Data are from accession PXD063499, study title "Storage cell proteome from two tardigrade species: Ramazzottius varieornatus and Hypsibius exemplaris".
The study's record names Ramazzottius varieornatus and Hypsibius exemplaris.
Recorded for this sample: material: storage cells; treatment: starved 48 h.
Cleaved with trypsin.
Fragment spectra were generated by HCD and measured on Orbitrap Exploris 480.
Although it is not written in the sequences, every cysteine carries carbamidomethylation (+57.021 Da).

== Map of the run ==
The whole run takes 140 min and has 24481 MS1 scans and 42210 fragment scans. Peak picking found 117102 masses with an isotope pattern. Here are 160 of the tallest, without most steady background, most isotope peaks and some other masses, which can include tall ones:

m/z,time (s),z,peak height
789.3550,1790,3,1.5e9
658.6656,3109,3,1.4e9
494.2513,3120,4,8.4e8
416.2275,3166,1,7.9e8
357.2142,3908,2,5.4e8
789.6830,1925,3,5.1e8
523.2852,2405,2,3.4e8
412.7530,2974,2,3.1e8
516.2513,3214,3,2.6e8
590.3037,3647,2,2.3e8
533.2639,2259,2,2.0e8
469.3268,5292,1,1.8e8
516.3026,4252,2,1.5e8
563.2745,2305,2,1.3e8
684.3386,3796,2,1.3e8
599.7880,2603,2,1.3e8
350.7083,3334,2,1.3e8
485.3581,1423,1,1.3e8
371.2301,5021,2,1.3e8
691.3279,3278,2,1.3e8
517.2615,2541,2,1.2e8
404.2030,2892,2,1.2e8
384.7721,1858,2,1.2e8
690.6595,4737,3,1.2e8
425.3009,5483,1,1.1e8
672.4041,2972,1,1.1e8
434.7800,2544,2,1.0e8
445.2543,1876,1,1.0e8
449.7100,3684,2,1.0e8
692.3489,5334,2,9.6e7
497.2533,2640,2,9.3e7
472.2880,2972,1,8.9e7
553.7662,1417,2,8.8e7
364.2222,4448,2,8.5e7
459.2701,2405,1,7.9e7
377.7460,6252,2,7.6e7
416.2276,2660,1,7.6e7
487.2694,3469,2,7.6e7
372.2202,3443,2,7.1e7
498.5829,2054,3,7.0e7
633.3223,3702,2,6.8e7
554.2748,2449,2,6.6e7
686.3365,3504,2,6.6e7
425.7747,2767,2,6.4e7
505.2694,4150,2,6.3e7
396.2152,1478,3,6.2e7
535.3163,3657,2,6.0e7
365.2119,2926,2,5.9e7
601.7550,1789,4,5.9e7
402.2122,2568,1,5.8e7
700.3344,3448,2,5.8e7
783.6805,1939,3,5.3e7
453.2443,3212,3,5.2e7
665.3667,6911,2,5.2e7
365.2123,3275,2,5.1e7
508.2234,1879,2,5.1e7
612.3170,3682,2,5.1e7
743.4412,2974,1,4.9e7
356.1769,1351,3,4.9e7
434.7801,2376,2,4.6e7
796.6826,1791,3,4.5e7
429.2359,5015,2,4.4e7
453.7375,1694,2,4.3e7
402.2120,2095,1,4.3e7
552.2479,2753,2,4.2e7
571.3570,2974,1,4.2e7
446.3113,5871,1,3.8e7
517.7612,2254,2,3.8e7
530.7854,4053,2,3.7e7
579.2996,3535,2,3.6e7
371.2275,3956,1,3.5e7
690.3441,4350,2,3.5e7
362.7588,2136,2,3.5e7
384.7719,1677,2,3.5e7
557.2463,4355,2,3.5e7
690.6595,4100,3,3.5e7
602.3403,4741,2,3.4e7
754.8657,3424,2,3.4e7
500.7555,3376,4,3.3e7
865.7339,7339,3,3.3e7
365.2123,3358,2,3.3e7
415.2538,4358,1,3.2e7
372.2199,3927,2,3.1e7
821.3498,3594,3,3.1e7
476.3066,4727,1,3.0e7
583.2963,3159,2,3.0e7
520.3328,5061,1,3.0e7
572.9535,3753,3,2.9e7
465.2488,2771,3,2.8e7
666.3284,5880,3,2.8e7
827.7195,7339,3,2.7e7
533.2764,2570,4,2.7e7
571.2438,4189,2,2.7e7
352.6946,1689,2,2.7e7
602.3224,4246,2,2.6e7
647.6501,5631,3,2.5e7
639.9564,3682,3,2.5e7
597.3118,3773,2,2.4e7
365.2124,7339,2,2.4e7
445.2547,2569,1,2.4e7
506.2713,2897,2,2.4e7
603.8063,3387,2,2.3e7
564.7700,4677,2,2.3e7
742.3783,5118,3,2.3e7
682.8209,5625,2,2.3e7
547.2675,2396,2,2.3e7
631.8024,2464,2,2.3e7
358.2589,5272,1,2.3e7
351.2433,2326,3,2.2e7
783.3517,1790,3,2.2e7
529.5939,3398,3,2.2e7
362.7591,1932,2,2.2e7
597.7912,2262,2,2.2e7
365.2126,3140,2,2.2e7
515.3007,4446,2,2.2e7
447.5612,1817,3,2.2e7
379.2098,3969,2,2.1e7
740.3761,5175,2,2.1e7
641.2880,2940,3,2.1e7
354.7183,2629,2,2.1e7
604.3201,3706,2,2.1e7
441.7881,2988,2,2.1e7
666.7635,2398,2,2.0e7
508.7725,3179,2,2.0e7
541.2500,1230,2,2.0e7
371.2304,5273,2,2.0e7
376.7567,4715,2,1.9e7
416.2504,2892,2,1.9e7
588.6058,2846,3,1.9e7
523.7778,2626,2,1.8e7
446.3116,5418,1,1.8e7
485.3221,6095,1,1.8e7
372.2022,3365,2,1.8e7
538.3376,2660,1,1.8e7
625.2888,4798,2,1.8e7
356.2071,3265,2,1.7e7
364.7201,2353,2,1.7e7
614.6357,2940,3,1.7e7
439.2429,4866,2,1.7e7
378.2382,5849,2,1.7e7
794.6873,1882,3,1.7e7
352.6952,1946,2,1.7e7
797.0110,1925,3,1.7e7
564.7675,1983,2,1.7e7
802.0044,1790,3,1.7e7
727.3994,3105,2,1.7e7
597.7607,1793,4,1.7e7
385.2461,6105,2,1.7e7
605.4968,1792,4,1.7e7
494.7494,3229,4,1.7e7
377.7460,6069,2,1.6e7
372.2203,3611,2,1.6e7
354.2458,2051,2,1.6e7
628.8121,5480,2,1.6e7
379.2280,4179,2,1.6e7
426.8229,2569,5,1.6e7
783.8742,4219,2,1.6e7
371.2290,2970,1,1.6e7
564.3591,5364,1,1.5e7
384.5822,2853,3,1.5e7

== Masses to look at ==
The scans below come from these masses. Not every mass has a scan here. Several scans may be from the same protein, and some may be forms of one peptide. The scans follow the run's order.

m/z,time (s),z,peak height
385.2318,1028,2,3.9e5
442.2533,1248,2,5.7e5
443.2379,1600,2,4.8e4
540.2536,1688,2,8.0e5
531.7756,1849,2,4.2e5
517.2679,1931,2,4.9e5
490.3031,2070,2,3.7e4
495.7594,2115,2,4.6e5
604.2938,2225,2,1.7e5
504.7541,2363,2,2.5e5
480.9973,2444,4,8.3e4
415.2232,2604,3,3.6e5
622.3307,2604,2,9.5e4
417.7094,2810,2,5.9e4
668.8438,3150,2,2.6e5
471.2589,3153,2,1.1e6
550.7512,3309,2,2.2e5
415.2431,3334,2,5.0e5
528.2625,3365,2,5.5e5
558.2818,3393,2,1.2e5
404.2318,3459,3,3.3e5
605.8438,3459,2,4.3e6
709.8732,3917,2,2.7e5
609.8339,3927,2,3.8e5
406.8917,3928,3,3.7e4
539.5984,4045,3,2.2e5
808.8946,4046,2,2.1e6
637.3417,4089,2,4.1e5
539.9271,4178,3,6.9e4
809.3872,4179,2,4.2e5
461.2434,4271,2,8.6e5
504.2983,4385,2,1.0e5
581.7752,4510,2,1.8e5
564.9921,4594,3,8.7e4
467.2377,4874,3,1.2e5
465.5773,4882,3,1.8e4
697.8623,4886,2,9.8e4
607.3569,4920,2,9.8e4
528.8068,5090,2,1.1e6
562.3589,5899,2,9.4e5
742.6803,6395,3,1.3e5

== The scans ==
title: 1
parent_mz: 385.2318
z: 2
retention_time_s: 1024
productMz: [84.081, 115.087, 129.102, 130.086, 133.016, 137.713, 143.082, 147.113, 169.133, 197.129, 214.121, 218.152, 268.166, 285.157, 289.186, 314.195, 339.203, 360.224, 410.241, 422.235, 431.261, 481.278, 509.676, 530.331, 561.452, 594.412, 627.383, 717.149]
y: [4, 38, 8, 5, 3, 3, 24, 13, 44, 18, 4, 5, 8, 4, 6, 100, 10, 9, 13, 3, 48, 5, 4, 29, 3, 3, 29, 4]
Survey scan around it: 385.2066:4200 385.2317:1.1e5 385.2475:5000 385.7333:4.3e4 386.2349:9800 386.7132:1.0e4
Proposed sequence: AAPVAAAAK 0.99
Peak identities: y1 (147.11), y2 (218.15), y3 (289.19), y4 (360.22), y5 (431.26), y6 (530.33), y7 (627.38), y7 2+ (314.20), b2 (143.08), b4 (339.20), b5 (410.24), b6 (481.28), y1-H2O (129.10), y1-NH3 (130.09), a2 (115.09), int(PV-CO) (169.13), int(PV) (197.13), int(AAA) (214.12), int(APV) (268.17), int(AAAA) (285.16), imm(K-NH3) (84.08)

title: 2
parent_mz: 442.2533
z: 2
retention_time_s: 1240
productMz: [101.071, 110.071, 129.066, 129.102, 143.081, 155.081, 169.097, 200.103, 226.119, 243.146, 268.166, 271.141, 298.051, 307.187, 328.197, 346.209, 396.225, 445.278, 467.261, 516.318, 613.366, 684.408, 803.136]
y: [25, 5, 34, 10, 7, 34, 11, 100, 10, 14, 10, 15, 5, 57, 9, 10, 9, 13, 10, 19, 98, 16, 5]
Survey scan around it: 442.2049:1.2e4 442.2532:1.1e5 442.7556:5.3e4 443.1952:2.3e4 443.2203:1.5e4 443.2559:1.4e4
Proposed sequence: GAAAPAVQAK 0.99
Peak identities: y3 (346.21), y4 (445.28), y5 (516.32), y6 (613.37), y6 2+ (307.19), y7 (684.41), b2 (129.07), b3 (200.10), b4 (271.14), y1-H2O (129.10), y3-H2O (328.20), a2 (101.07), a4 (243.15), int(AA) (143.08), int(AP) (169.10), int(PAV) (268.17), int(PAVQ) (396.23), int(PAVQA) (467.26)

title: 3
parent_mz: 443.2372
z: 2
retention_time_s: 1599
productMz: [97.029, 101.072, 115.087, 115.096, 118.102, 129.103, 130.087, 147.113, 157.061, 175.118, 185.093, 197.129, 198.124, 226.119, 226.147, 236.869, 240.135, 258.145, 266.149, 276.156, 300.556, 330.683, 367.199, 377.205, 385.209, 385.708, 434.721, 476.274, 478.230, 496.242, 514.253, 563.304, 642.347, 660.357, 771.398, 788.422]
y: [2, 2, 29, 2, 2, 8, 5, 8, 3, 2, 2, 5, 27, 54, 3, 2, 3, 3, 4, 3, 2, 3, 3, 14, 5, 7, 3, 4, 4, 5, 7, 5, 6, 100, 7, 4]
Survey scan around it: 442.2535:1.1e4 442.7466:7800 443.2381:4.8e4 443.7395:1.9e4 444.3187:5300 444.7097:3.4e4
Proposed sequence: PQPSVTEK 0.99
Peak identities: y1 (147.11), y2 (276.16), y3 (377.21), y4 (476.27), y5 (563.30), y6 (660.36), y6 2+ (330.68), y7 (788.42), b2 (226.12), y1-H2O (129.10), y1-NH3 (130.09), y2-H2O (258.15), y6-H2O (642.35), y7-NH3 (771.40), y7-H2O 2+ (385.71), a2 (198.12), parent-NH3 2+ (434.72), int(PS) (185.09), int(PSVT) (385.21), int(PSVTE) (514.25), imm(Q) (101.07)

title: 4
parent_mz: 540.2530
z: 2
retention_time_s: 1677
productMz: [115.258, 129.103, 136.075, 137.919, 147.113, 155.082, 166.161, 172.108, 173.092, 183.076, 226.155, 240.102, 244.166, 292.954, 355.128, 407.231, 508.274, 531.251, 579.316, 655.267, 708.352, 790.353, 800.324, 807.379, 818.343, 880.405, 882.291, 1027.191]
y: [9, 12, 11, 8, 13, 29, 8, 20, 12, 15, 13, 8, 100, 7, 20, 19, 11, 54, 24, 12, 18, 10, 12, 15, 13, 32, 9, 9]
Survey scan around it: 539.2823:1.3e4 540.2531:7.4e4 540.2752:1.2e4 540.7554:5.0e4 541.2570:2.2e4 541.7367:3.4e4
Proposed sequence: QAGDEATYPK 0.99
Peak identities: y1 (147.11), y2 (244.17), y3 (407.23), y4 (508.27), y5 (579.32), y6 (708.35), y8 (880.41), y1-H2O (129.10), y2-H2O (226.16), b2-NH3 (183.08), b3-NH3 (240.10), b4-NH3 (355.13), b7-H2O (655.27), b8-H2O (818.34), a2 (172.11), parent-H2O 2+ (531.25), int(AT-H2O) (155.08), int(AT) (173.09), imm(Y) (136.08)

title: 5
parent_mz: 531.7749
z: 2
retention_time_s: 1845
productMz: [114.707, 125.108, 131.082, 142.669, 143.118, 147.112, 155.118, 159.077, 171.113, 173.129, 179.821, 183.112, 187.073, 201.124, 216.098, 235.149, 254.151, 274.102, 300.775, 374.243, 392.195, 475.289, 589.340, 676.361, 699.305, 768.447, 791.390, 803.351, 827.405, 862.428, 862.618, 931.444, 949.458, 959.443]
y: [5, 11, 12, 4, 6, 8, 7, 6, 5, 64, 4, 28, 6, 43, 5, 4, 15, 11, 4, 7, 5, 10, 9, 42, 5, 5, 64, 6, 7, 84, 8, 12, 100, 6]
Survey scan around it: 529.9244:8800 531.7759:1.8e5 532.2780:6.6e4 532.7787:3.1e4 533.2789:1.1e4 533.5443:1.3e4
Proposed sequence: LSADSNTNLK 0.99
Peak identities: y1 (147.11), y3 (374.24), y4 (475.29), y5 (589.34), y6 (676.36), y7 (791.39), y8 (862.43), y9 (949.46), b2 (201.12), b8 (803.35), y9-H2O (931.44), b2-H2O (183.11), b3-H2O (254.15), a2 (173.13), int(SA-CO) (131.08), int(SA) (159.08), int(AD) (187.07), int(NT) (216.10), int(SAD) (274.10)

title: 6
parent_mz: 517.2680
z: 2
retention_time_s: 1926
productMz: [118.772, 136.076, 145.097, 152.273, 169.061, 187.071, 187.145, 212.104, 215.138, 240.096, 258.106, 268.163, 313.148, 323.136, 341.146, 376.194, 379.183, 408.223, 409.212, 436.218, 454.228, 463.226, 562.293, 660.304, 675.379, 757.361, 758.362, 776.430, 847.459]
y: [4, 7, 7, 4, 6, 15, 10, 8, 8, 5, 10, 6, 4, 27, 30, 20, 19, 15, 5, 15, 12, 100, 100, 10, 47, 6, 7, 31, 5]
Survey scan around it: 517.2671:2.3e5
Proposed sequence: EGATLVSGGSR 0.99
Peak identities: y4 (376.19), y5 (463.23), y6 (562.29), y7 (675.38), y8 (776.43), y9 (847.46), b2 (187.07), b3 (258.11), b2-H2O (169.06), b3-H2O (240.10), b4-H2O (341.15), b5-H2O (454.23), int(TL-CO) (187.15), int(TL) (215.14)

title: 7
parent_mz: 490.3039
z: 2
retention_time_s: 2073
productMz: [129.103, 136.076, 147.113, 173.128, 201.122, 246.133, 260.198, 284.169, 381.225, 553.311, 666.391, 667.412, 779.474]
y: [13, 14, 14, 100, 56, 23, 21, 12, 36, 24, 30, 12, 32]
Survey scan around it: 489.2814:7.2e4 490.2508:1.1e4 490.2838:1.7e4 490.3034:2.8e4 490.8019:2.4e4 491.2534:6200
Proposed sequence: TVIIATPHK 0.85; or anything else 0.15
Peak identities: y1 (147.11), y2 (284.17), y3 (381.23), y5 (553.31), y6 (666.39), y7 (779.47), b2 (201.12), y1-H2O (129.10), a2 (173.13)

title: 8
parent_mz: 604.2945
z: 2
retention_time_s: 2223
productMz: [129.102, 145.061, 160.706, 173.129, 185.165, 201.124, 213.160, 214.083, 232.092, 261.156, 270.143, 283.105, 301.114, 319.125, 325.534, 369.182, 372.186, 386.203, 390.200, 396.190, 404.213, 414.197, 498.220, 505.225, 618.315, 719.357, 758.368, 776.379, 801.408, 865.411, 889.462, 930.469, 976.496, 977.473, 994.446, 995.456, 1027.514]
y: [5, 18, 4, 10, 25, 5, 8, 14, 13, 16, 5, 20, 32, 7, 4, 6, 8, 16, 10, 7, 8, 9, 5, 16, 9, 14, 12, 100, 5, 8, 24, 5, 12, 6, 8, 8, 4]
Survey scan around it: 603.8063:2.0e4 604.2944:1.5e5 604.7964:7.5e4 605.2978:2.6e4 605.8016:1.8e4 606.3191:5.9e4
Proposed sequence: SGSSIGTIDENK 0.99
Peak identities: y2 (261.16), y3 (390.20), y4 (505.23), y5 (618.32), y6 (719.36), y7 (776.38), y8 (889.46), y9 (976.50), b2 (145.06), b3 (232.09), b4 (319.13), y1-H2O (129.10), y3-H2O (372.19), y7-H2O (758.37), b3-H2O (214.08), b4-H2O (301.11), b5-H2O (414.20), int(SI-CO) (173.13), int(SI) (201.12)

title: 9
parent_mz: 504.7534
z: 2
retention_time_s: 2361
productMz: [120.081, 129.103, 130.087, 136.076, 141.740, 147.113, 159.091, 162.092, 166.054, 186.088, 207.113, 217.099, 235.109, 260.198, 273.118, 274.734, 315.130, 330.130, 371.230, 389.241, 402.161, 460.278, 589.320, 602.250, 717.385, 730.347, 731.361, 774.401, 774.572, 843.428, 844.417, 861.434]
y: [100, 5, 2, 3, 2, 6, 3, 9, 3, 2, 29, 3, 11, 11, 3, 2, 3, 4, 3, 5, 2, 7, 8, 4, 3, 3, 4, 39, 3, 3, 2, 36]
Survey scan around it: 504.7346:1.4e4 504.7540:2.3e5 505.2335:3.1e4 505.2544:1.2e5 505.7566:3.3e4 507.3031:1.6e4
Proposed sequence: FSGQEAELK 0.99
Peak identities: y1 (147.11), y2 (260.20), y3 (389.24), y4 (460.28), y5 (589.32), y6 (717.39), y7 (774.40), y8 (861.43), b2 (235.11), y1-H2O (129.10), y1-NH3 (130.09), y3-H2O (371.23), y8-H2O (843.43), b2-H2O (217.10), a2 (207.11), int(GQ) (186.09), int(SGQ) (273.12), int(GQE) (315.13), int(EAE) (330.13), int(SGQE) (402.16), imm(F) (120.08)

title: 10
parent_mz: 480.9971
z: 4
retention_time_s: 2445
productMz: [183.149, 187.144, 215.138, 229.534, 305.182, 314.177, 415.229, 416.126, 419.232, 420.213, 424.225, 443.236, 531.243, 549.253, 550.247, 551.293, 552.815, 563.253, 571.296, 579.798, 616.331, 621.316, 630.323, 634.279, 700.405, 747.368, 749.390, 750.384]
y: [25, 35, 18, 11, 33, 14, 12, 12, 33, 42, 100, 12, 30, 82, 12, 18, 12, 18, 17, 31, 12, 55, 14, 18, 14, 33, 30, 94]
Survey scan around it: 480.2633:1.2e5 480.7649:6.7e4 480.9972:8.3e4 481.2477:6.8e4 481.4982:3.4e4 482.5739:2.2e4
Proposed sequence: KGQTVSVHYTGTLEDGTK 0.99
Peak identities: y3 (305.18), y4 (420.21), y5 (549.25), b3 (314.18), b4 (415.23), b7 (700.41), b8 2+ (419.23), b10 2+ (551.29), b11 2+ (579.80), b12 2+ (630.32), y5-H2O (531.24), b11-NH3 2+ (571.30), b12-H2O 2+ (621.32), int(TL-CO) (187.14), int(TL) (215.14)

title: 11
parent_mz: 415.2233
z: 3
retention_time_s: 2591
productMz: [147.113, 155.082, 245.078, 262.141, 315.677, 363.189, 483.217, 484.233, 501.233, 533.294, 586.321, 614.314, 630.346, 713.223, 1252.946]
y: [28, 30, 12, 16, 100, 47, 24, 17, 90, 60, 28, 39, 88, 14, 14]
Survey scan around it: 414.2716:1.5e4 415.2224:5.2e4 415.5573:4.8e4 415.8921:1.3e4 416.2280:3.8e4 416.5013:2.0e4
Proposed sequence: KGEGELPGITDK 0.99
Peak identities: y1 (147.11), y2 (262.14), y3 (363.19), y5 (533.29), y6 (630.35), y6 2+ (315.68), b5 (501.23), b6 (614.31), b5-H2O (483.22), a6 (586.32), int(PG) (155.08)

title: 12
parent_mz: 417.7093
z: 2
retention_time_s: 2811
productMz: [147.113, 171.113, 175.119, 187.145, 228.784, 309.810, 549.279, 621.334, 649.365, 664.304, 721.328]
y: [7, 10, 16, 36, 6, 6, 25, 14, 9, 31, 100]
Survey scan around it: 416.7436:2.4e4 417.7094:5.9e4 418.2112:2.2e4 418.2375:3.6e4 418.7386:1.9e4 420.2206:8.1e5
Proposed sequence: IGDGW(+31.99)VR 0.85; or anything else 0.15
Peak identities: y1 (175.12), y4 (549.28), y5 (664.30), y6 (721.33), b2 (171.11)

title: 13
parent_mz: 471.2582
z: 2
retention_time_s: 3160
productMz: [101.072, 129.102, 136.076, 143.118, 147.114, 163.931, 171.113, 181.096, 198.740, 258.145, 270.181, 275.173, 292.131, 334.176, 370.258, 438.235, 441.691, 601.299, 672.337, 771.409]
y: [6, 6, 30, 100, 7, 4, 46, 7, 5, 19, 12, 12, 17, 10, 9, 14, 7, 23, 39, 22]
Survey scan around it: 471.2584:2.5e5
Proposed sequence: GLVAYYQK 0.99
Peak identities: y1 (147.11), y2 (275.17), y3 (438.24), y4 (601.30), y5 (672.34), y6 (771.41), b2 (171.11), b3 (270.18), y1-H2O (129.10), y2-NH3 (258.15), a2 (143.12), int(YQ) (292.13), int(VAY) (334.18), imm(Q) (101.07), imm(Y) (136.08)

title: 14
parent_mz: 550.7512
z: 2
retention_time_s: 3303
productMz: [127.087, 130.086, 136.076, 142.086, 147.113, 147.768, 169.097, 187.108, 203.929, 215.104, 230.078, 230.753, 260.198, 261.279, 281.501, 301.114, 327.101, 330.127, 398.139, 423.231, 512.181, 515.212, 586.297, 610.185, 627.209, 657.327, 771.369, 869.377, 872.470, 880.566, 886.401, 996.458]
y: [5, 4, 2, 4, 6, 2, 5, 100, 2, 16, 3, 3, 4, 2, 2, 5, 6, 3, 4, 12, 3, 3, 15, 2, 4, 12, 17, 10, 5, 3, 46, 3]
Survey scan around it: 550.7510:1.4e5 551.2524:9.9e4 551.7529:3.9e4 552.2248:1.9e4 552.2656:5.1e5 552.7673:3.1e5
Proposed sequence: DVDNAYM(+31.99)IK 0.90
Peak identities: y1 (147.11), y2 (260.20), y3 (423.23), y4 (586.30), y5 (657.33), y6 (771.37), y7 (886.40), b2 (215.10), b3 (330.13), b5 (515.21), y1-NH3 (130.09), y7-NH3 (869.38), a2 (187.11), int(DN) (230.08), int(DNA) (301.11), int(YM(+31.99)) (327.10), int(AYM(+31.99)) (398.14), int(NAYM(+31.99)) (512.18), imm(Y) (136.08)

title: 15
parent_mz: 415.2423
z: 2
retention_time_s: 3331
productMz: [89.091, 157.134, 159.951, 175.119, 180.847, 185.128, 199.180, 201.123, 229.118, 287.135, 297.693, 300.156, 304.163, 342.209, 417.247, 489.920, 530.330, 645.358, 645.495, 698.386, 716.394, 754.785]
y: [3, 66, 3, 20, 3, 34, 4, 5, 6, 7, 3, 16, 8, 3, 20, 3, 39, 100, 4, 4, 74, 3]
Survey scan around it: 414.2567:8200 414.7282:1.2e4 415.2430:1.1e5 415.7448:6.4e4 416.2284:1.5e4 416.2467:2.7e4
Proposed sequence: LADLIER 0.98
Peak identities: y1 (175.12), y2 (304.16), y3 (417.25), y4 (530.33), y5 (645.36), y6 (716.39), b2 (185.13), b3 (300.16), y2-NH3 (287.14), y6-H2O (698.39), a2 (157.13), int(DL-CO) (201.12), int(DL) (229.12)

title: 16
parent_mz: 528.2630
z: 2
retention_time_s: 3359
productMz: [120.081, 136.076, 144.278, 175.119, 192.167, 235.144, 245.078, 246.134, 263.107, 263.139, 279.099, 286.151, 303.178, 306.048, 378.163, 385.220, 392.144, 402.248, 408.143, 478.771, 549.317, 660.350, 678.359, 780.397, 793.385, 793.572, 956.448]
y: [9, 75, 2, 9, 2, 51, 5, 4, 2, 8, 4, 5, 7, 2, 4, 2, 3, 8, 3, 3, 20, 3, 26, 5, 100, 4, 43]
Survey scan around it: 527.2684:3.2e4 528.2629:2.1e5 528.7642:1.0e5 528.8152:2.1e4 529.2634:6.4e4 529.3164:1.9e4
Proposed sequence: VYDEFVQR 0.99
Peak identities: y1 (175.12), y2 (303.18), y3 (402.25), y4 (549.32), y5 (678.36), y6 (793.39), y7 (956.45), b2 (263.14), b3 (378.16), y2-NH3 (286.15), y3-NH3 (385.22), y5-H2O (660.35), a2 (235.14), int(DE) (245.08), int(YD) (279.10), int(DEF) (392.14), int(YDE) (408.14), imm(F) (120.08), imm(Y) (136.08)

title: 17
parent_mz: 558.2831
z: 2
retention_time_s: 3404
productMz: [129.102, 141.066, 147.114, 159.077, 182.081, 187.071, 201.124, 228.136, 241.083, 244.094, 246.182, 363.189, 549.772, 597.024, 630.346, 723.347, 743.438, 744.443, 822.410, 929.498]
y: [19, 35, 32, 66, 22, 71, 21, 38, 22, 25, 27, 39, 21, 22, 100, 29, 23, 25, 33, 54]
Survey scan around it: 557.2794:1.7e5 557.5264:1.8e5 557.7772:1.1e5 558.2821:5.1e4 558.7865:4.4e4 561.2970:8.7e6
Against scan 11, the neutral mass is about 128.10 Da lighter. The peaks in common include scan 11's y1, y3 and y6.
Proposed sequence: GEGELPGITDK 0.95
Peak identities: y1 (147.11), y3 (363.19), y6 (630.35), y7 (743.44), y9 (929.50), b2 (187.07), b3 (244.09), y1-H2O (129.10), a2 (159.08), parent-NH3 2+ (549.77)

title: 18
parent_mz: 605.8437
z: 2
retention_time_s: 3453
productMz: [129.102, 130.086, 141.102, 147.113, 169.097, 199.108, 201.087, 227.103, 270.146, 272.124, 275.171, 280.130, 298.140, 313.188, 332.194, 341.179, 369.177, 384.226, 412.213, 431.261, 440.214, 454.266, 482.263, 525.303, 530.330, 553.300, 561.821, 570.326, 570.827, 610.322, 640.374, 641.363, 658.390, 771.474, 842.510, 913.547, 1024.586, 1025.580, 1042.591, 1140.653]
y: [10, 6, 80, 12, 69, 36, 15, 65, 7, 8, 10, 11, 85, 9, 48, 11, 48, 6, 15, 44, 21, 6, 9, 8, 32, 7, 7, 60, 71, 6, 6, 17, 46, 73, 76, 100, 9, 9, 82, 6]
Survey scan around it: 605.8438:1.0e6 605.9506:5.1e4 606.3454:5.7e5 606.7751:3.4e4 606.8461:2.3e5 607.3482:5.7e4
Proposed sequence: APEAALQVVGGAK 0.99
Peak identities: y1 (147.11), y3 (275.17), y4 (332.19), y5 (431.26), y6 (530.33), y7 (658.39), y8 (771.47), y9 (842.51), y10 (913.55), y11 (1042.59), y12 2+ (570.33), b2 (169.10), b3 (298.14), b4 (369.18), b5 (440.21), b6 (553.30), y1-H2O (129.10), y1-NH3 (130.09), y7-NH3 (641.36), y11-H2O (1024.59), b3-H2O (280.13), a2 (141.10), a3 (270.15), a4 (341.18), a6 (525.30), int(PE-CO) (199.11), int(EA) (201.09), int(PE) (227.10), int(EAA) (272.12), int(ALQ) (313.19), int(AALQ) (384.23), int(PEAAL) (482.26), int(PEAALQ) (610.32), y12 2+ 13C (570.83)

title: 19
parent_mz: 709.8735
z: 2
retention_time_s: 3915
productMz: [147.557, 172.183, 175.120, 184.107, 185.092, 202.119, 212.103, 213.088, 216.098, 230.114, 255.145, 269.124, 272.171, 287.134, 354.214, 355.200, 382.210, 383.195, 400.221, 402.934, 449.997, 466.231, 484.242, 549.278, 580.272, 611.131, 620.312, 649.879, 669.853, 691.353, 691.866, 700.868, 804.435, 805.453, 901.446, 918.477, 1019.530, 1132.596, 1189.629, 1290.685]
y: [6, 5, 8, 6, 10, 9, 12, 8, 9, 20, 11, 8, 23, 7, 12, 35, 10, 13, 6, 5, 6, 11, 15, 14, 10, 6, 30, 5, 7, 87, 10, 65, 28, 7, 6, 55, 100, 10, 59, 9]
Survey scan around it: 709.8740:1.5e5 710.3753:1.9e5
Proposed sequence: QTGITNIAANYPR 0.99
Peak identities: y1 (175.12), y2 (272.17), y4 (549.28), y5 (620.31), y6 (691.35), y7 (804.44), y8 (918.48), y9 (1019.53), y10 (1132.60), y11 (1189.63), y12 (1290.69), b2 (230.11), b3 (287.13), b4 (400.22), y2-NH3 (255.15), y8-NH3 (901.45), b2-H2O (212.10), b2-NH3 (213.09), b3-H2O (269.12), b4-H2O (382.21), b4-NH3 (383.20), b5-NH3 (484.24), a2 (202.12), parent-H2O 2+ (700.87), int(TN) (216.10)

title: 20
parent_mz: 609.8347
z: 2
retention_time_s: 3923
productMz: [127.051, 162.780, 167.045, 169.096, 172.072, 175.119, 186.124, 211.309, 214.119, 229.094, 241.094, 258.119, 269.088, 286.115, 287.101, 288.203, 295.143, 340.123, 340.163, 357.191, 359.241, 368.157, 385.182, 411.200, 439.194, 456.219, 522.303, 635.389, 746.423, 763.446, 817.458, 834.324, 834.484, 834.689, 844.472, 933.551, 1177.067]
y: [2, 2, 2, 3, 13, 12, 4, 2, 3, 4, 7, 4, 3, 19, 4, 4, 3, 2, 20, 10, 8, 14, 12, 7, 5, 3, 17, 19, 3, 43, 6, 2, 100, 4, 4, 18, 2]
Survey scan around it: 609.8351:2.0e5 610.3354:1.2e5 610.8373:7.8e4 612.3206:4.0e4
Proposed sequence: GGGNVAQIYAIR 0.99
Peak identities: y1 (175.12), y2 (288.20), y3 (359.24), y4 (522.30), y5 (635.39), y6 (763.45), y7 (834.48), y8 (933.55), b3 (172.07), b4 (286.12), b5 (385.18), b6 (456.22), y6-NH3 (746.42), y7-NH3 (817.46), b4-NH3 (269.09), b5-NH3 (368.16), b6-NH3 (439.19), a4 (258.12), a5 (357.19), int(NV-CO) (186.12), int(NV) (214.12), int(GGN) (229.09)

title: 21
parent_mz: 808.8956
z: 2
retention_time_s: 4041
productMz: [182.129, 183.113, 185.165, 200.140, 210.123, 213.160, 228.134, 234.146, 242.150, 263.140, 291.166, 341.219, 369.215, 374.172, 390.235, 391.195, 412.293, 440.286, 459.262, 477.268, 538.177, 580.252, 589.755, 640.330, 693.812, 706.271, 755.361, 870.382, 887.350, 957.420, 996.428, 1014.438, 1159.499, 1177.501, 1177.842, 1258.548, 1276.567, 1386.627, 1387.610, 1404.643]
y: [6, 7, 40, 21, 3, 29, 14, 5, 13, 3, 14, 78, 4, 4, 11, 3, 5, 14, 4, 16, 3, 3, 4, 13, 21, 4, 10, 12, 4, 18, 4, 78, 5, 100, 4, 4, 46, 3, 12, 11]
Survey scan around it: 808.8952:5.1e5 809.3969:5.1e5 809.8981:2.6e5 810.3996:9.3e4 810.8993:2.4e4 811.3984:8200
Proposed sequence: VIQVYGSDDYSVGSK 0.99
Peak identities: y2 (234.15), y3 (291.17), y4 (390.24), y5 (477.27), y6 (640.33), y7 (755.36), y8 (870.38), y9 (957.42), y10 (1014.44), y11 (1177.50), y12 (1276.57), y13 (1404.64), b2 (213.16), b3 (341.22), b4 (440.29), y5-H2O (459.26), y10-H2O (996.43), y11-H2O (1159.50), y11-H2O 2+ (580.25), y12-H2O (1258.55), y13-H2O (1386.63), y13-NH3 (1387.61), y13-H2O 2+ (693.81), a2 (185.17), a4 (412.29), int(QV-CO) (200.14), int(QV) (228.13), int(IQ) (242.15), int(VY) (263.14), int(QVY) (391.20)

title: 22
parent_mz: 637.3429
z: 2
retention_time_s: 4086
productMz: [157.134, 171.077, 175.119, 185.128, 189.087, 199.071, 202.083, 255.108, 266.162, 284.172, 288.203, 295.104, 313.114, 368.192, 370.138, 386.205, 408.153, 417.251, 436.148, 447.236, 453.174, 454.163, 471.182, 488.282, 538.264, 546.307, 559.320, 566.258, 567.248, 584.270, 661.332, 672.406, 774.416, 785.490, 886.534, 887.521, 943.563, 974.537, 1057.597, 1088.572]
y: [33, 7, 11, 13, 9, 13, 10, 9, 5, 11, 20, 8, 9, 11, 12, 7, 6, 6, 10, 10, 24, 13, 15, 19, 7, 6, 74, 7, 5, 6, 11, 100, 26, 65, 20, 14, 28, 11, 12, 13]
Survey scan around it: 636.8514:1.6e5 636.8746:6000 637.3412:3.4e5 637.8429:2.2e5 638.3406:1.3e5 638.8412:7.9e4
Proposed sequence: ESNGTIIAAELR 0.99
Peak identities: y1 (175.12), y2 (288.20), y3 (417.25), y4 (488.28), y5 (559.32), y6 (672.41), y7 (785.49), y8 (886.53), y9 (943.56), y10 (1057.60), b2-H2O (199.07), b3-H2O (313.11), b4-H2O (370.14), b5-H2O (471.18), b6-H2O (584.27), a2 (189.09), int(IA-CO) (157.13), int(IA) (185.13), int(SN) (202.08), int(NGTI) (386.21)

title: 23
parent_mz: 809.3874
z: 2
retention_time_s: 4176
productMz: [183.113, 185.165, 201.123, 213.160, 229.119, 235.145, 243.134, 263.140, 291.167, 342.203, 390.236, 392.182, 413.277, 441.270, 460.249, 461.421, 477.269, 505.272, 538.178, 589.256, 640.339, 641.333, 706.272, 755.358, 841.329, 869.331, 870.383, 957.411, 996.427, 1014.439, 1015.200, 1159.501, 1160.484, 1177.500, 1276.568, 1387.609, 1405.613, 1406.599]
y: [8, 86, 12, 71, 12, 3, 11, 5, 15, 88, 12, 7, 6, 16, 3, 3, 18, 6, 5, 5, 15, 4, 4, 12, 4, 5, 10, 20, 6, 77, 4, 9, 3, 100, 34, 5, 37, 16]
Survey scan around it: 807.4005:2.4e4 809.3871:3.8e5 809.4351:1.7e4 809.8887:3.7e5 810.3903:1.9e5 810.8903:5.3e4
Proposed sequence: VIEVYGSDDYSVGSK 0.99
Peak identities: y3 (291.17), y4 (390.24), y5 (477.27), y6 (640.34), y7 (755.36), y8 (870.38), y9 (957.41), y10 (1014.44), y11 (1177.50), y11 2+ (589.26), y12 (1276.57), y13 (1405.61), b2 (213.16), b3 (342.20), b4 (441.27), y10-H2O (996.43), y11-H2O (1159.50), y11-NH3 (1160.48), y13-H2O (1387.61), a2 (185.17), a4 (413.28), int(EV-CO) (201.12), int(EV) (229.12), int(VY-CO) (235.15), int(IE) (243.13), int(VY) (263.14), int(EVY) (392.18)

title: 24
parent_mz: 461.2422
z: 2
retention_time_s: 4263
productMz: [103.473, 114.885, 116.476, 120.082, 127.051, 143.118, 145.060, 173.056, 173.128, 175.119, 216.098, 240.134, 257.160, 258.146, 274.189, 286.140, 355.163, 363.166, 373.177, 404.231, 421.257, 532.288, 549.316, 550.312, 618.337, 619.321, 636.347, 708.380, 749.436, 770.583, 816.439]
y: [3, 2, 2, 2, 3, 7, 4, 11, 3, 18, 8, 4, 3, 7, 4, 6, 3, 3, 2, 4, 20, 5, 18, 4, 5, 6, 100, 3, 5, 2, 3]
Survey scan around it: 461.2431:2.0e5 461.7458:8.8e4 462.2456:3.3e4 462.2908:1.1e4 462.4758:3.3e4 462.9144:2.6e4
Proposed sequence: DGLSQFVR 0.99
Peak identities: y1 (175.12), y2 (274.19), y3 (421.26), y4 (549.32), y5 (636.35), y6 (749.44), b2 (173.06), b3 (286.14), y2-NH3 (257.16), y3-NH3 (404.23), y4-NH3 (532.29), y5-H2O (618.34), y5-NH3 (619.32), b4-H2O (355.16), a2 (145.06), a3 (258.15), int(SQ) (216.10), int(SQF) (363.17), imm(F) (120.08)

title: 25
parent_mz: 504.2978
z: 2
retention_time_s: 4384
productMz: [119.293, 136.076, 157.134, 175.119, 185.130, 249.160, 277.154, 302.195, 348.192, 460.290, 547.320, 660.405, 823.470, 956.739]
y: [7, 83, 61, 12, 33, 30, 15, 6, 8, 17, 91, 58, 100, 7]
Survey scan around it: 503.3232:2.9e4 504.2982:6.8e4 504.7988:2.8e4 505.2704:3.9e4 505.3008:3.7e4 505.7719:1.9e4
Proposed sequence: ALYLSTALR 0.99
Peak identities: y1 (175.12), y4 (460.29), y5 (547.32), y6 (660.41), y7 (823.47), b2 (185.13), b3 (348.19), a2 (157.13), int(LY-CO) (249.16), int(LY) (277.15), imm(Y) (136.08)

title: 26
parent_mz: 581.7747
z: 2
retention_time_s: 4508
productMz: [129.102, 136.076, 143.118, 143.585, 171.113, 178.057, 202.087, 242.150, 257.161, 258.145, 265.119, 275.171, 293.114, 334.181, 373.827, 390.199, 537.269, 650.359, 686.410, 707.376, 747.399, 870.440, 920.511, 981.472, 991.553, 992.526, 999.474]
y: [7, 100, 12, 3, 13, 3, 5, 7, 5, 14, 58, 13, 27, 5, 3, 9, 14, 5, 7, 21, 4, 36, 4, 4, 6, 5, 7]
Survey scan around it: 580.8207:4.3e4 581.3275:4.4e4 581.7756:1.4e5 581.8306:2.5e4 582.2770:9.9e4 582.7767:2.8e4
Proposed sequence: YEYGIFDQK 0.99
Peak identities: y2 (275.17), y3 (390.20), y4 (537.27), y5 (650.36), y6 (707.38), y7 (870.44), y8 (999.47), b2 (293.11), y1-H2O (129.10), y2-H2O (257.16), y2-NH3 (258.15), y8-H2O (981.47), a2 (265.12), int(GI-CO) (143.12), int(GI) (171.11), imm(Y) (136.08)

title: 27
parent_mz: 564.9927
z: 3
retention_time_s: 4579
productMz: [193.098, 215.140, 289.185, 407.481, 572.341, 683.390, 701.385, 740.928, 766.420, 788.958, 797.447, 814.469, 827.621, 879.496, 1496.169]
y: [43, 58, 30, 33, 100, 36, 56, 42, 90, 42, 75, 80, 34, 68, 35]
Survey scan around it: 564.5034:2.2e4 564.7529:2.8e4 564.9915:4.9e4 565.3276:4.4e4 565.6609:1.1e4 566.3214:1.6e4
Proposed sequence: VNGRPLELLEPQSLK 0.90
Peak identities: y5 (572.34), y6 (701.39), y7 (814.47), y14 2+ (797.45), b7 (766.42), b8 (879.50)

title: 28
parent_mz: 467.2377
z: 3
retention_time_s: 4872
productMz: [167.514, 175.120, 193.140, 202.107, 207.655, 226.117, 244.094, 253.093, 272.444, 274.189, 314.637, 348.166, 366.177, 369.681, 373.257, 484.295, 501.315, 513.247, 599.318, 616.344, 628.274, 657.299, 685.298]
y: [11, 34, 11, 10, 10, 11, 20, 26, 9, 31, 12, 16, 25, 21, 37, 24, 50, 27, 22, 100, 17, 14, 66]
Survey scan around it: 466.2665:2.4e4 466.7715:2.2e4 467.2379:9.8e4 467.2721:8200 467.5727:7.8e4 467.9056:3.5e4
Proposed sequence: HDLFDGVDQVVR 0.99
Peak identities: y1 (175.12), y2 (274.19), y3 (373.26), y4 (501.32), y5 (616.34), b2 (253.09), b3 (366.18), b4 (513.25), b5 (628.27), b5 2+ (314.64), b6 (685.30), y4-NH3 (484.30), y5-NH3 (599.32), b3-H2O (348.17), a6 (657.30), int(DQ) (244.09)

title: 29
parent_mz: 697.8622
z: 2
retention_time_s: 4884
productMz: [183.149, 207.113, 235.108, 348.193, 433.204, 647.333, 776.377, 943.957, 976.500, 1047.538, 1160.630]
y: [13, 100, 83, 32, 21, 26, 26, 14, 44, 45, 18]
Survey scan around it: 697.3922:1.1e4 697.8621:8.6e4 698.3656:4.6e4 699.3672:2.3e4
Proposed sequence: AYLASLETLDNGK 0.99
Peak identities: y4 (433.20), y6 (647.33), y7 (776.38), y9 (976.50), y10 (1047.54), y11 (1160.63), b2 (235.11), b3 (348.19), a2 (207.11)

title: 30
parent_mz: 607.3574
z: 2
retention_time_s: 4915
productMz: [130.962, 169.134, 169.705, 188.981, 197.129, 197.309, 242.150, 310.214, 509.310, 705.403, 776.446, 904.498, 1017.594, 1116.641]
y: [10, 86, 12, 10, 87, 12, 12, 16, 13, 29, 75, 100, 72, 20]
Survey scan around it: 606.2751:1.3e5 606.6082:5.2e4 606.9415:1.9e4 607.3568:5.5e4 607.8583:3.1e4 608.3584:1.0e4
Proposed sequence: PVIQAVQVFGR 0.99
Peak identities: y6 (705.40), y7 (776.45), y8 (904.50), y9 (1017.59), y10 (1116.64), b2 (197.13), b3 (310.21), b5 (509.31), a2 (169.13), int(IQ) (242.15)

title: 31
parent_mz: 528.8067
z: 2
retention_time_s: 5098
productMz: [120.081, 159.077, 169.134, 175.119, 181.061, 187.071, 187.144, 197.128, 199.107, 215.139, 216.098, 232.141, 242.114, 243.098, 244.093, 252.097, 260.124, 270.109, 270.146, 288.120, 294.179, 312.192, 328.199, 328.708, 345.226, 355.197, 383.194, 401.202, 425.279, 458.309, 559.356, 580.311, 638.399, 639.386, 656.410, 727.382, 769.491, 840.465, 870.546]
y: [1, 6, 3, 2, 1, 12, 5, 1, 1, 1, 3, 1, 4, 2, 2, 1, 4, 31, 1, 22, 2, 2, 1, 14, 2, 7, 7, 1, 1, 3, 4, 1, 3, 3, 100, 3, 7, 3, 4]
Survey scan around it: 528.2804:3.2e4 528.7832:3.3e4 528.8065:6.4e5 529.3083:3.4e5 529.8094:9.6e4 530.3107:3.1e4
Proposed sequence: DATIPTILGR 0.99
Peak identities: y1 (175.12), y2 (232.14), y3 (345.23), y4 (458.31), y5 (559.36), y6 (656.41), y6 2+ (328.71), y7 (769.49), y8 (870.55), b2 (187.07), b3 (288.12), b4 (401.20), y3-NH3 (328.20), y6-H2O (638.40), y6-NH3 (639.39), b3-H2O (270.11), b4-H2O (383.19), a2 (159.08), a3 (260.12), int(TI-CO) (187.14), int(TI-H2O) (197.13), int(PT) (199.11), int(TI) (215.14), int(TIP-H2O) (294.18), int(TIP) (312.19), int(IPTI) (425.28)

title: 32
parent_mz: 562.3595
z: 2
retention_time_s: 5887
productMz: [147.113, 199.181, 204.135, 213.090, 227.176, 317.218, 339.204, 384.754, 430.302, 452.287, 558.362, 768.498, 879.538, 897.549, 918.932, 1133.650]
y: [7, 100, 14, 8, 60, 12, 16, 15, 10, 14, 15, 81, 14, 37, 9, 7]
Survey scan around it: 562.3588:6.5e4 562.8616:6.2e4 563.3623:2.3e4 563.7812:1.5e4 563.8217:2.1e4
Proposed sequence: LLEPIQLLGK 0.99
Peak identities: y1 (147.11), y2 (204.14), y3 (317.22), y4 (430.30), y5 (558.36), y7 (768.50), y7 2+ (384.75), y8 (897.55), b2 (227.18), y8-H2O (879.54), a2 (199.18), int(PIQ) (339.20), int(PIQL) (452.29)

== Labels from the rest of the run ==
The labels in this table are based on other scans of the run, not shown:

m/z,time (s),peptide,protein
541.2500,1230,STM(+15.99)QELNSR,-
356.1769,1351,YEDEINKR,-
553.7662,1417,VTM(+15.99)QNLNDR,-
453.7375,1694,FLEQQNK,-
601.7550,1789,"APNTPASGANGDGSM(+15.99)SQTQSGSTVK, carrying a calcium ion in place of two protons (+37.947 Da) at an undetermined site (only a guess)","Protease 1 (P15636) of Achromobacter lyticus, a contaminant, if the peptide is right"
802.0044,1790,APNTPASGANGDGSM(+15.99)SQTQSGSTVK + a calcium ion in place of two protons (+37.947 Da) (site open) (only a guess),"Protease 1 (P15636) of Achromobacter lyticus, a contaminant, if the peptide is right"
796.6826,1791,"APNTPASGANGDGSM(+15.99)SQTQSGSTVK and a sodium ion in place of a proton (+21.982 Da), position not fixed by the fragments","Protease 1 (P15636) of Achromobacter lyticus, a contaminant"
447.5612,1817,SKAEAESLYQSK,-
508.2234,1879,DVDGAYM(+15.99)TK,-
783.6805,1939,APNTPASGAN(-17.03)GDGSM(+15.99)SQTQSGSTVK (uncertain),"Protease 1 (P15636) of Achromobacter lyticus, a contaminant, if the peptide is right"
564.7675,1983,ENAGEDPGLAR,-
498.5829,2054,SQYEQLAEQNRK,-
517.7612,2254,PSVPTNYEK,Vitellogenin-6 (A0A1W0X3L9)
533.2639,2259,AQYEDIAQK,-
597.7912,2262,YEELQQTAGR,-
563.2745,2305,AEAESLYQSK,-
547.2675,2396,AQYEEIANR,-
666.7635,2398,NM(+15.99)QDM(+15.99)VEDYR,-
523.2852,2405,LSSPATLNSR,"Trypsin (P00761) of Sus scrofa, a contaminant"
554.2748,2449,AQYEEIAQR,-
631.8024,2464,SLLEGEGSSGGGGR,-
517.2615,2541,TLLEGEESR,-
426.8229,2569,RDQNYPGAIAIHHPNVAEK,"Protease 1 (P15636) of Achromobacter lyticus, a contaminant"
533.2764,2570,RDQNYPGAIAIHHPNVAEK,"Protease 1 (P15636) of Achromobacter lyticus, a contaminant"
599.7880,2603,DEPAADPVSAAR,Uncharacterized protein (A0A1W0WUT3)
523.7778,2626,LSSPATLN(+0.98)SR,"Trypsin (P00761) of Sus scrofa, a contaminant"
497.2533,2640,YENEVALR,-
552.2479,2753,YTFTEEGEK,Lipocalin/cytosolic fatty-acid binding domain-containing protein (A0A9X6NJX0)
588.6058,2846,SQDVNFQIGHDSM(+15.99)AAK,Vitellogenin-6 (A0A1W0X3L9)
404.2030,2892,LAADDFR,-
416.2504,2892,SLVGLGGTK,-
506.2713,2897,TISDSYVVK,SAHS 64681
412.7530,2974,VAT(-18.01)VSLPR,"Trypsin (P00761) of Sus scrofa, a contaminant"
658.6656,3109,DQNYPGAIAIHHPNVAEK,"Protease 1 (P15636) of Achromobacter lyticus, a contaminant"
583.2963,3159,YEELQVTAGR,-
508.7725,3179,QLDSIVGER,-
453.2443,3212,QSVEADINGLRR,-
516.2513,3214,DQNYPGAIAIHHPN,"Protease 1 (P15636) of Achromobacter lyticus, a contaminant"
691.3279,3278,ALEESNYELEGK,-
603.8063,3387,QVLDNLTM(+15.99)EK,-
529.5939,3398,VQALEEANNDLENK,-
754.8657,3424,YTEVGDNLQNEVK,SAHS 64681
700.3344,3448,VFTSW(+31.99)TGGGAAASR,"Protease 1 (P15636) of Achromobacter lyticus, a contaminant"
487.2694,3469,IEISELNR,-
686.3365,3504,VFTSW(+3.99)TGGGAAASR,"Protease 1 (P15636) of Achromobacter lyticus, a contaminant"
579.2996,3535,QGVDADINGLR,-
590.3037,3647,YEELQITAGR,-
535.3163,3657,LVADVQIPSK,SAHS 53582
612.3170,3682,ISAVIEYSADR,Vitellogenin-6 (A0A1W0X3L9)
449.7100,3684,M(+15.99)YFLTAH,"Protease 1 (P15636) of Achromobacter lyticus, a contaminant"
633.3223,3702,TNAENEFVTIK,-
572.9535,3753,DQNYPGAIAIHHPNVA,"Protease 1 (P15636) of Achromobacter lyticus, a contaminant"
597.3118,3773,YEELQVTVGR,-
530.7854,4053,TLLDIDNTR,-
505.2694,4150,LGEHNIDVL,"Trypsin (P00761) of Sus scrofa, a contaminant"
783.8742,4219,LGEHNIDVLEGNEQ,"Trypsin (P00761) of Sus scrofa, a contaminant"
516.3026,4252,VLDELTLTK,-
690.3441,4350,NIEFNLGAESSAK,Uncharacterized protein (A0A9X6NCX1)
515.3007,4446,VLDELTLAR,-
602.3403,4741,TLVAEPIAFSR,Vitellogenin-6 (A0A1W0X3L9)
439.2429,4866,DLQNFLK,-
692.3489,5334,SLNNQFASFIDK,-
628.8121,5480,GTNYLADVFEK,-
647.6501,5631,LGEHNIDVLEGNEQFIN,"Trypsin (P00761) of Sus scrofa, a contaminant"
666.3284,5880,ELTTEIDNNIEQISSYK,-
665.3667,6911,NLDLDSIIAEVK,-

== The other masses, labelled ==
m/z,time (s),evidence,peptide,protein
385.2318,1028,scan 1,AAPVAAAAK,Small ribosomal subunit protein eS6 (A0A1W0X9Z0)
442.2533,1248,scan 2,GAAAPAVQAK,Small ribosomal subunit protein eS6 (A0A1W0X9Z0)
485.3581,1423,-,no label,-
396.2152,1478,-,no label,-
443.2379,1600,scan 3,PQPSVTEK,Small ribosomal subunit protein eS6 (A0A1W0X9Z0)
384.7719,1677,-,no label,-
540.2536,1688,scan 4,QAGDEATYPK,peptidylprolyl isomerase (A0A9X6NIT4)
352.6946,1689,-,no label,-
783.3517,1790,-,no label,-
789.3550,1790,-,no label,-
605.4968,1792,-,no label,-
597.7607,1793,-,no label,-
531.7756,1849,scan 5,LSADSNTNLK,Citrate synthase (A0A1W0WVG8)
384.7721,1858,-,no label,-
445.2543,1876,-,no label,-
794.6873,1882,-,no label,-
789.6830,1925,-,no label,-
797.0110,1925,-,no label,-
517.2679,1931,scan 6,EGATLVSGGSR,aldehyde dehydrogenase (NAD(+)) (A0A1W0WQ01)
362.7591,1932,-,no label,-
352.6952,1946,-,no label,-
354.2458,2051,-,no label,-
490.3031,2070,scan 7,TVIIATPHK,aldehyde dehydrogenase (NAD(+)) (A0A1W0WQ01)
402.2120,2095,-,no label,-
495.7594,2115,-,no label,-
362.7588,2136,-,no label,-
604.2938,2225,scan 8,SGSSIGTIDENK,Citrate synthase (A0A1W0WVG8)
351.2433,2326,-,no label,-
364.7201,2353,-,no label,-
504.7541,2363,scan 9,FSGQEAELK,Carbonic anhydrase (A0A9X6NC05)
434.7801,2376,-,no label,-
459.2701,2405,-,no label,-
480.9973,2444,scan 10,KGQTVSVHYTGTLEDGTK,peptidylprolyl isomerase (A0A9X6NIT4)
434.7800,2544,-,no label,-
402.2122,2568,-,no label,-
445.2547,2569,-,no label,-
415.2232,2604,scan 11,KGEGELPGITDK,Small ribosomal subunit protein eS6 (A0A1W0X9Z0)
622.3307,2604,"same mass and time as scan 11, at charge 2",KGEGELPGITDK,Small ribosomal subunit protein eS6 (A0A1W0X9Z0)
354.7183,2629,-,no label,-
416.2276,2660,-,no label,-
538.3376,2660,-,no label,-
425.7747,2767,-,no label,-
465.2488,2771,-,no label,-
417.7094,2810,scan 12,IGDGW(+31.99)VR,"Alpha-1,4 glucan phosphorylase (A0A1D1VVP7)"
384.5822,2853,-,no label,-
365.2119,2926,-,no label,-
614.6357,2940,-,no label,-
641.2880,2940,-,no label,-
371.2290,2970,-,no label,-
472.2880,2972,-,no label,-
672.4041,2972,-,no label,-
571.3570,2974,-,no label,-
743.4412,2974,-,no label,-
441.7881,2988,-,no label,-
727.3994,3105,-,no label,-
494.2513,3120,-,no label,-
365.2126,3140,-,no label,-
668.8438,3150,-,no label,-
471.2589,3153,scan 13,GLVAYYQK,Small ribosomal subunit protein uS9 (A0A1W0WS97)
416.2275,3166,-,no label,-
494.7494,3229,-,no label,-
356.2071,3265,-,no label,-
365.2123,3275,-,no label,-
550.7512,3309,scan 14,DVDNAYM(+31.99)IK,-
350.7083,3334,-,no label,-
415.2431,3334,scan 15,LADLIER,aldehyde dehydrogenase (NAD(+)) (A0A1W0WQ01)
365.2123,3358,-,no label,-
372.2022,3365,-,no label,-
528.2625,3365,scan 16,VYDEFVQR,aldehyde dehydrogenase (NAD(+)) (A0A1W0WQ01)
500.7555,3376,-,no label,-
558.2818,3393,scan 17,GEGELPGITDK,Small ribosomal subunit protein eS6 (A0A1W0X9Z0)
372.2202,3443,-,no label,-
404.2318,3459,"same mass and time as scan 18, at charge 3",APEAALQVVGGAK,Small ribosomal subunit protein eS6 (A0A1W0X9Z0)
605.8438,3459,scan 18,APEAALQVVGGAK,Small ribosomal subunit protein eS6 (A0A1W0X9Z0)
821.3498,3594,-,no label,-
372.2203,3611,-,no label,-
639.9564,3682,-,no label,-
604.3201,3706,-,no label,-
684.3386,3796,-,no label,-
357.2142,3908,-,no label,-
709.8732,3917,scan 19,QTGITNIAANYPR,Glutathione S-transferase 1 (A0A9X6NL07)
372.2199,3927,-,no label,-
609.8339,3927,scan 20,GGGNVAQIYAIR,Small ribosomal subunit protein uS9 (A0A1W0WS97)
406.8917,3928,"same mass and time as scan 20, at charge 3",GGGNVAQIYAIR,Small ribosomal subunit protein uS9 (A0A1W0WS97)
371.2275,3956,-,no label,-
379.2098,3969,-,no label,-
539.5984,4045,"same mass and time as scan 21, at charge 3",VIQVYGSDDYSVGSK,a variant or close relative of Glutathione S-transferase 1 (A0A9X6NL07)
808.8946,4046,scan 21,VIQVYGSDDYSVGSK,a variant or close relative of Glutathione S-transferase 1 (A0A9X6NL07)
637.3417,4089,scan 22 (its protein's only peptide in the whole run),ESNGTIIAAELR,EF-hand domain-containing protein (A0A1D1W0R5) (rests on one peptide)
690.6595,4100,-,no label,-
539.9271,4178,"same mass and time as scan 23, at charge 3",VIEVYGSDDYSVGSK,Glutathione S-transferase 1 (A0A9X6NL07)
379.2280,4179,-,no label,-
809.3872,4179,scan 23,VIEVYGSDDYSVGSK,Glutathione S-transferase 1 (A0A9X6NL07)
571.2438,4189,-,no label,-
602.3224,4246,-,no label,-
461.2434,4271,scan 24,DGLSQFVR,Glutathione S-transferase 1 (A0A9X6NL07)
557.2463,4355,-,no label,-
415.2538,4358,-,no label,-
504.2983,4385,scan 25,ALYLSTALR,aldehyde dehydrogenase (NAD(+)) (A0A1W0WQ01)
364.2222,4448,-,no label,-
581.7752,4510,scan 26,YEYGIFDQK,"Alpha-1,4 glucan phosphorylase (A0A1D1VVP7)"
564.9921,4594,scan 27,VNGRPLELLEPQSLK,Small ribosomal subunit protein uS9 (A0A1W0WS97)
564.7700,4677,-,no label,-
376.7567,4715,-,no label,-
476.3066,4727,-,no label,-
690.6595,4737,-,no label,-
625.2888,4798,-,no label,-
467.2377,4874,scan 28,HDLFDGVDQVVR,Carbonic anhydrase (A0A9X6NC05)
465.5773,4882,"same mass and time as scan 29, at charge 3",AYLASLETLDNGK,aldehyde dehydrogenase (NAD(+)) (A0A1W0WQ01)
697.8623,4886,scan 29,AYLASLETLDNGK,aldehyde dehydrogenase (NAD(+)) (A0A1W0WQ01)
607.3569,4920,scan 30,PVIQAVQVFGR,Small ribosomal subunit protein uS9 (A0A1W0WS97)
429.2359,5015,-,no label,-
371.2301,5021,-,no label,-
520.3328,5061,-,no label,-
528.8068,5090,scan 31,DATIPTILGR,a variant or close relative of Glutathione S-transferase 1 (A0A9X6NL07)
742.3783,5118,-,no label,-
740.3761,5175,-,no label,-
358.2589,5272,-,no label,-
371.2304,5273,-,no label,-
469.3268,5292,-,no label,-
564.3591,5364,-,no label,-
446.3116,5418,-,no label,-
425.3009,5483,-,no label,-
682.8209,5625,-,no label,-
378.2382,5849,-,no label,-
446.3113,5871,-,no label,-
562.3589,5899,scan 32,LLEPIQLLGK,Small ribosomal subunit protein uS9 (A0A1W0WS97)
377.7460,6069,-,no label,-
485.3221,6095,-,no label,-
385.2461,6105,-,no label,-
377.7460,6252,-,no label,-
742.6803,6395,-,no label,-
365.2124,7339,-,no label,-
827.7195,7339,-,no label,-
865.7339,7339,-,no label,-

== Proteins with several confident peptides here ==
- Scans 1, 2, 3, 11, 17 and 18: 6 peptides of Small ribosomal subunit protein eS6 (BV898_01885, A0A1W0X9Z0). These scans cover residues 116-127, 246-253, 265-277, 287-296 and 321-329 of its 361 residues.
- Scans 4 and 10: 2 peptides of peptidylprolyl isomerase (BV898_14649, A0A9X6NIT4). These scans cover residues 11-38 of its 110 residues.
- Scans 5 and 8: 2 peptides of Citrate synthase (BV898_06829, A0A1W0WVG8). These scans cover residues 31-40 and 229-240 of its 474 residues.
- Scans 6, 7, 15, 16, 25 and 29: 6 peptides of aldehyde dehydrogenase (NAD(+)) (BV898_08672, A0A1W0WQ01). These scans cover residues 112-118, 121-133, 335-342, 384-394, 460-468 and 511-519 of its 521 residues.
- Scans 9 and 28: 2 peptides of Carbonic anhydrase (BV898_15120, A0A9X6NC05). These scans cover residues 16-27 and 176-184 of its 284 residues.
- Scans 12 and 26: 2 peptides of Alpha-1,4 glucan phosphorylase (RvY_15658-1, A0A1D1VVP7, Ramazzottius varieornatus). These scans cover residues 162-170 and 509-515 of its 877 residues.
- Scans 13, 20, 27, 30 and 32: 5 peptides of Small ribosomal subunit protein uS9 (BV898_07818, A0A1W0WS97). These scans cover residues 10-20, 39-53, 56-65, 79-90 and 96-103 of its 151 residues.
- Scans 19, 21, 23, 24 and 31: 5 peptides of Glutathione S-transferase 1 (BV898_19082, A0A9X6NL07) or of its close relatives.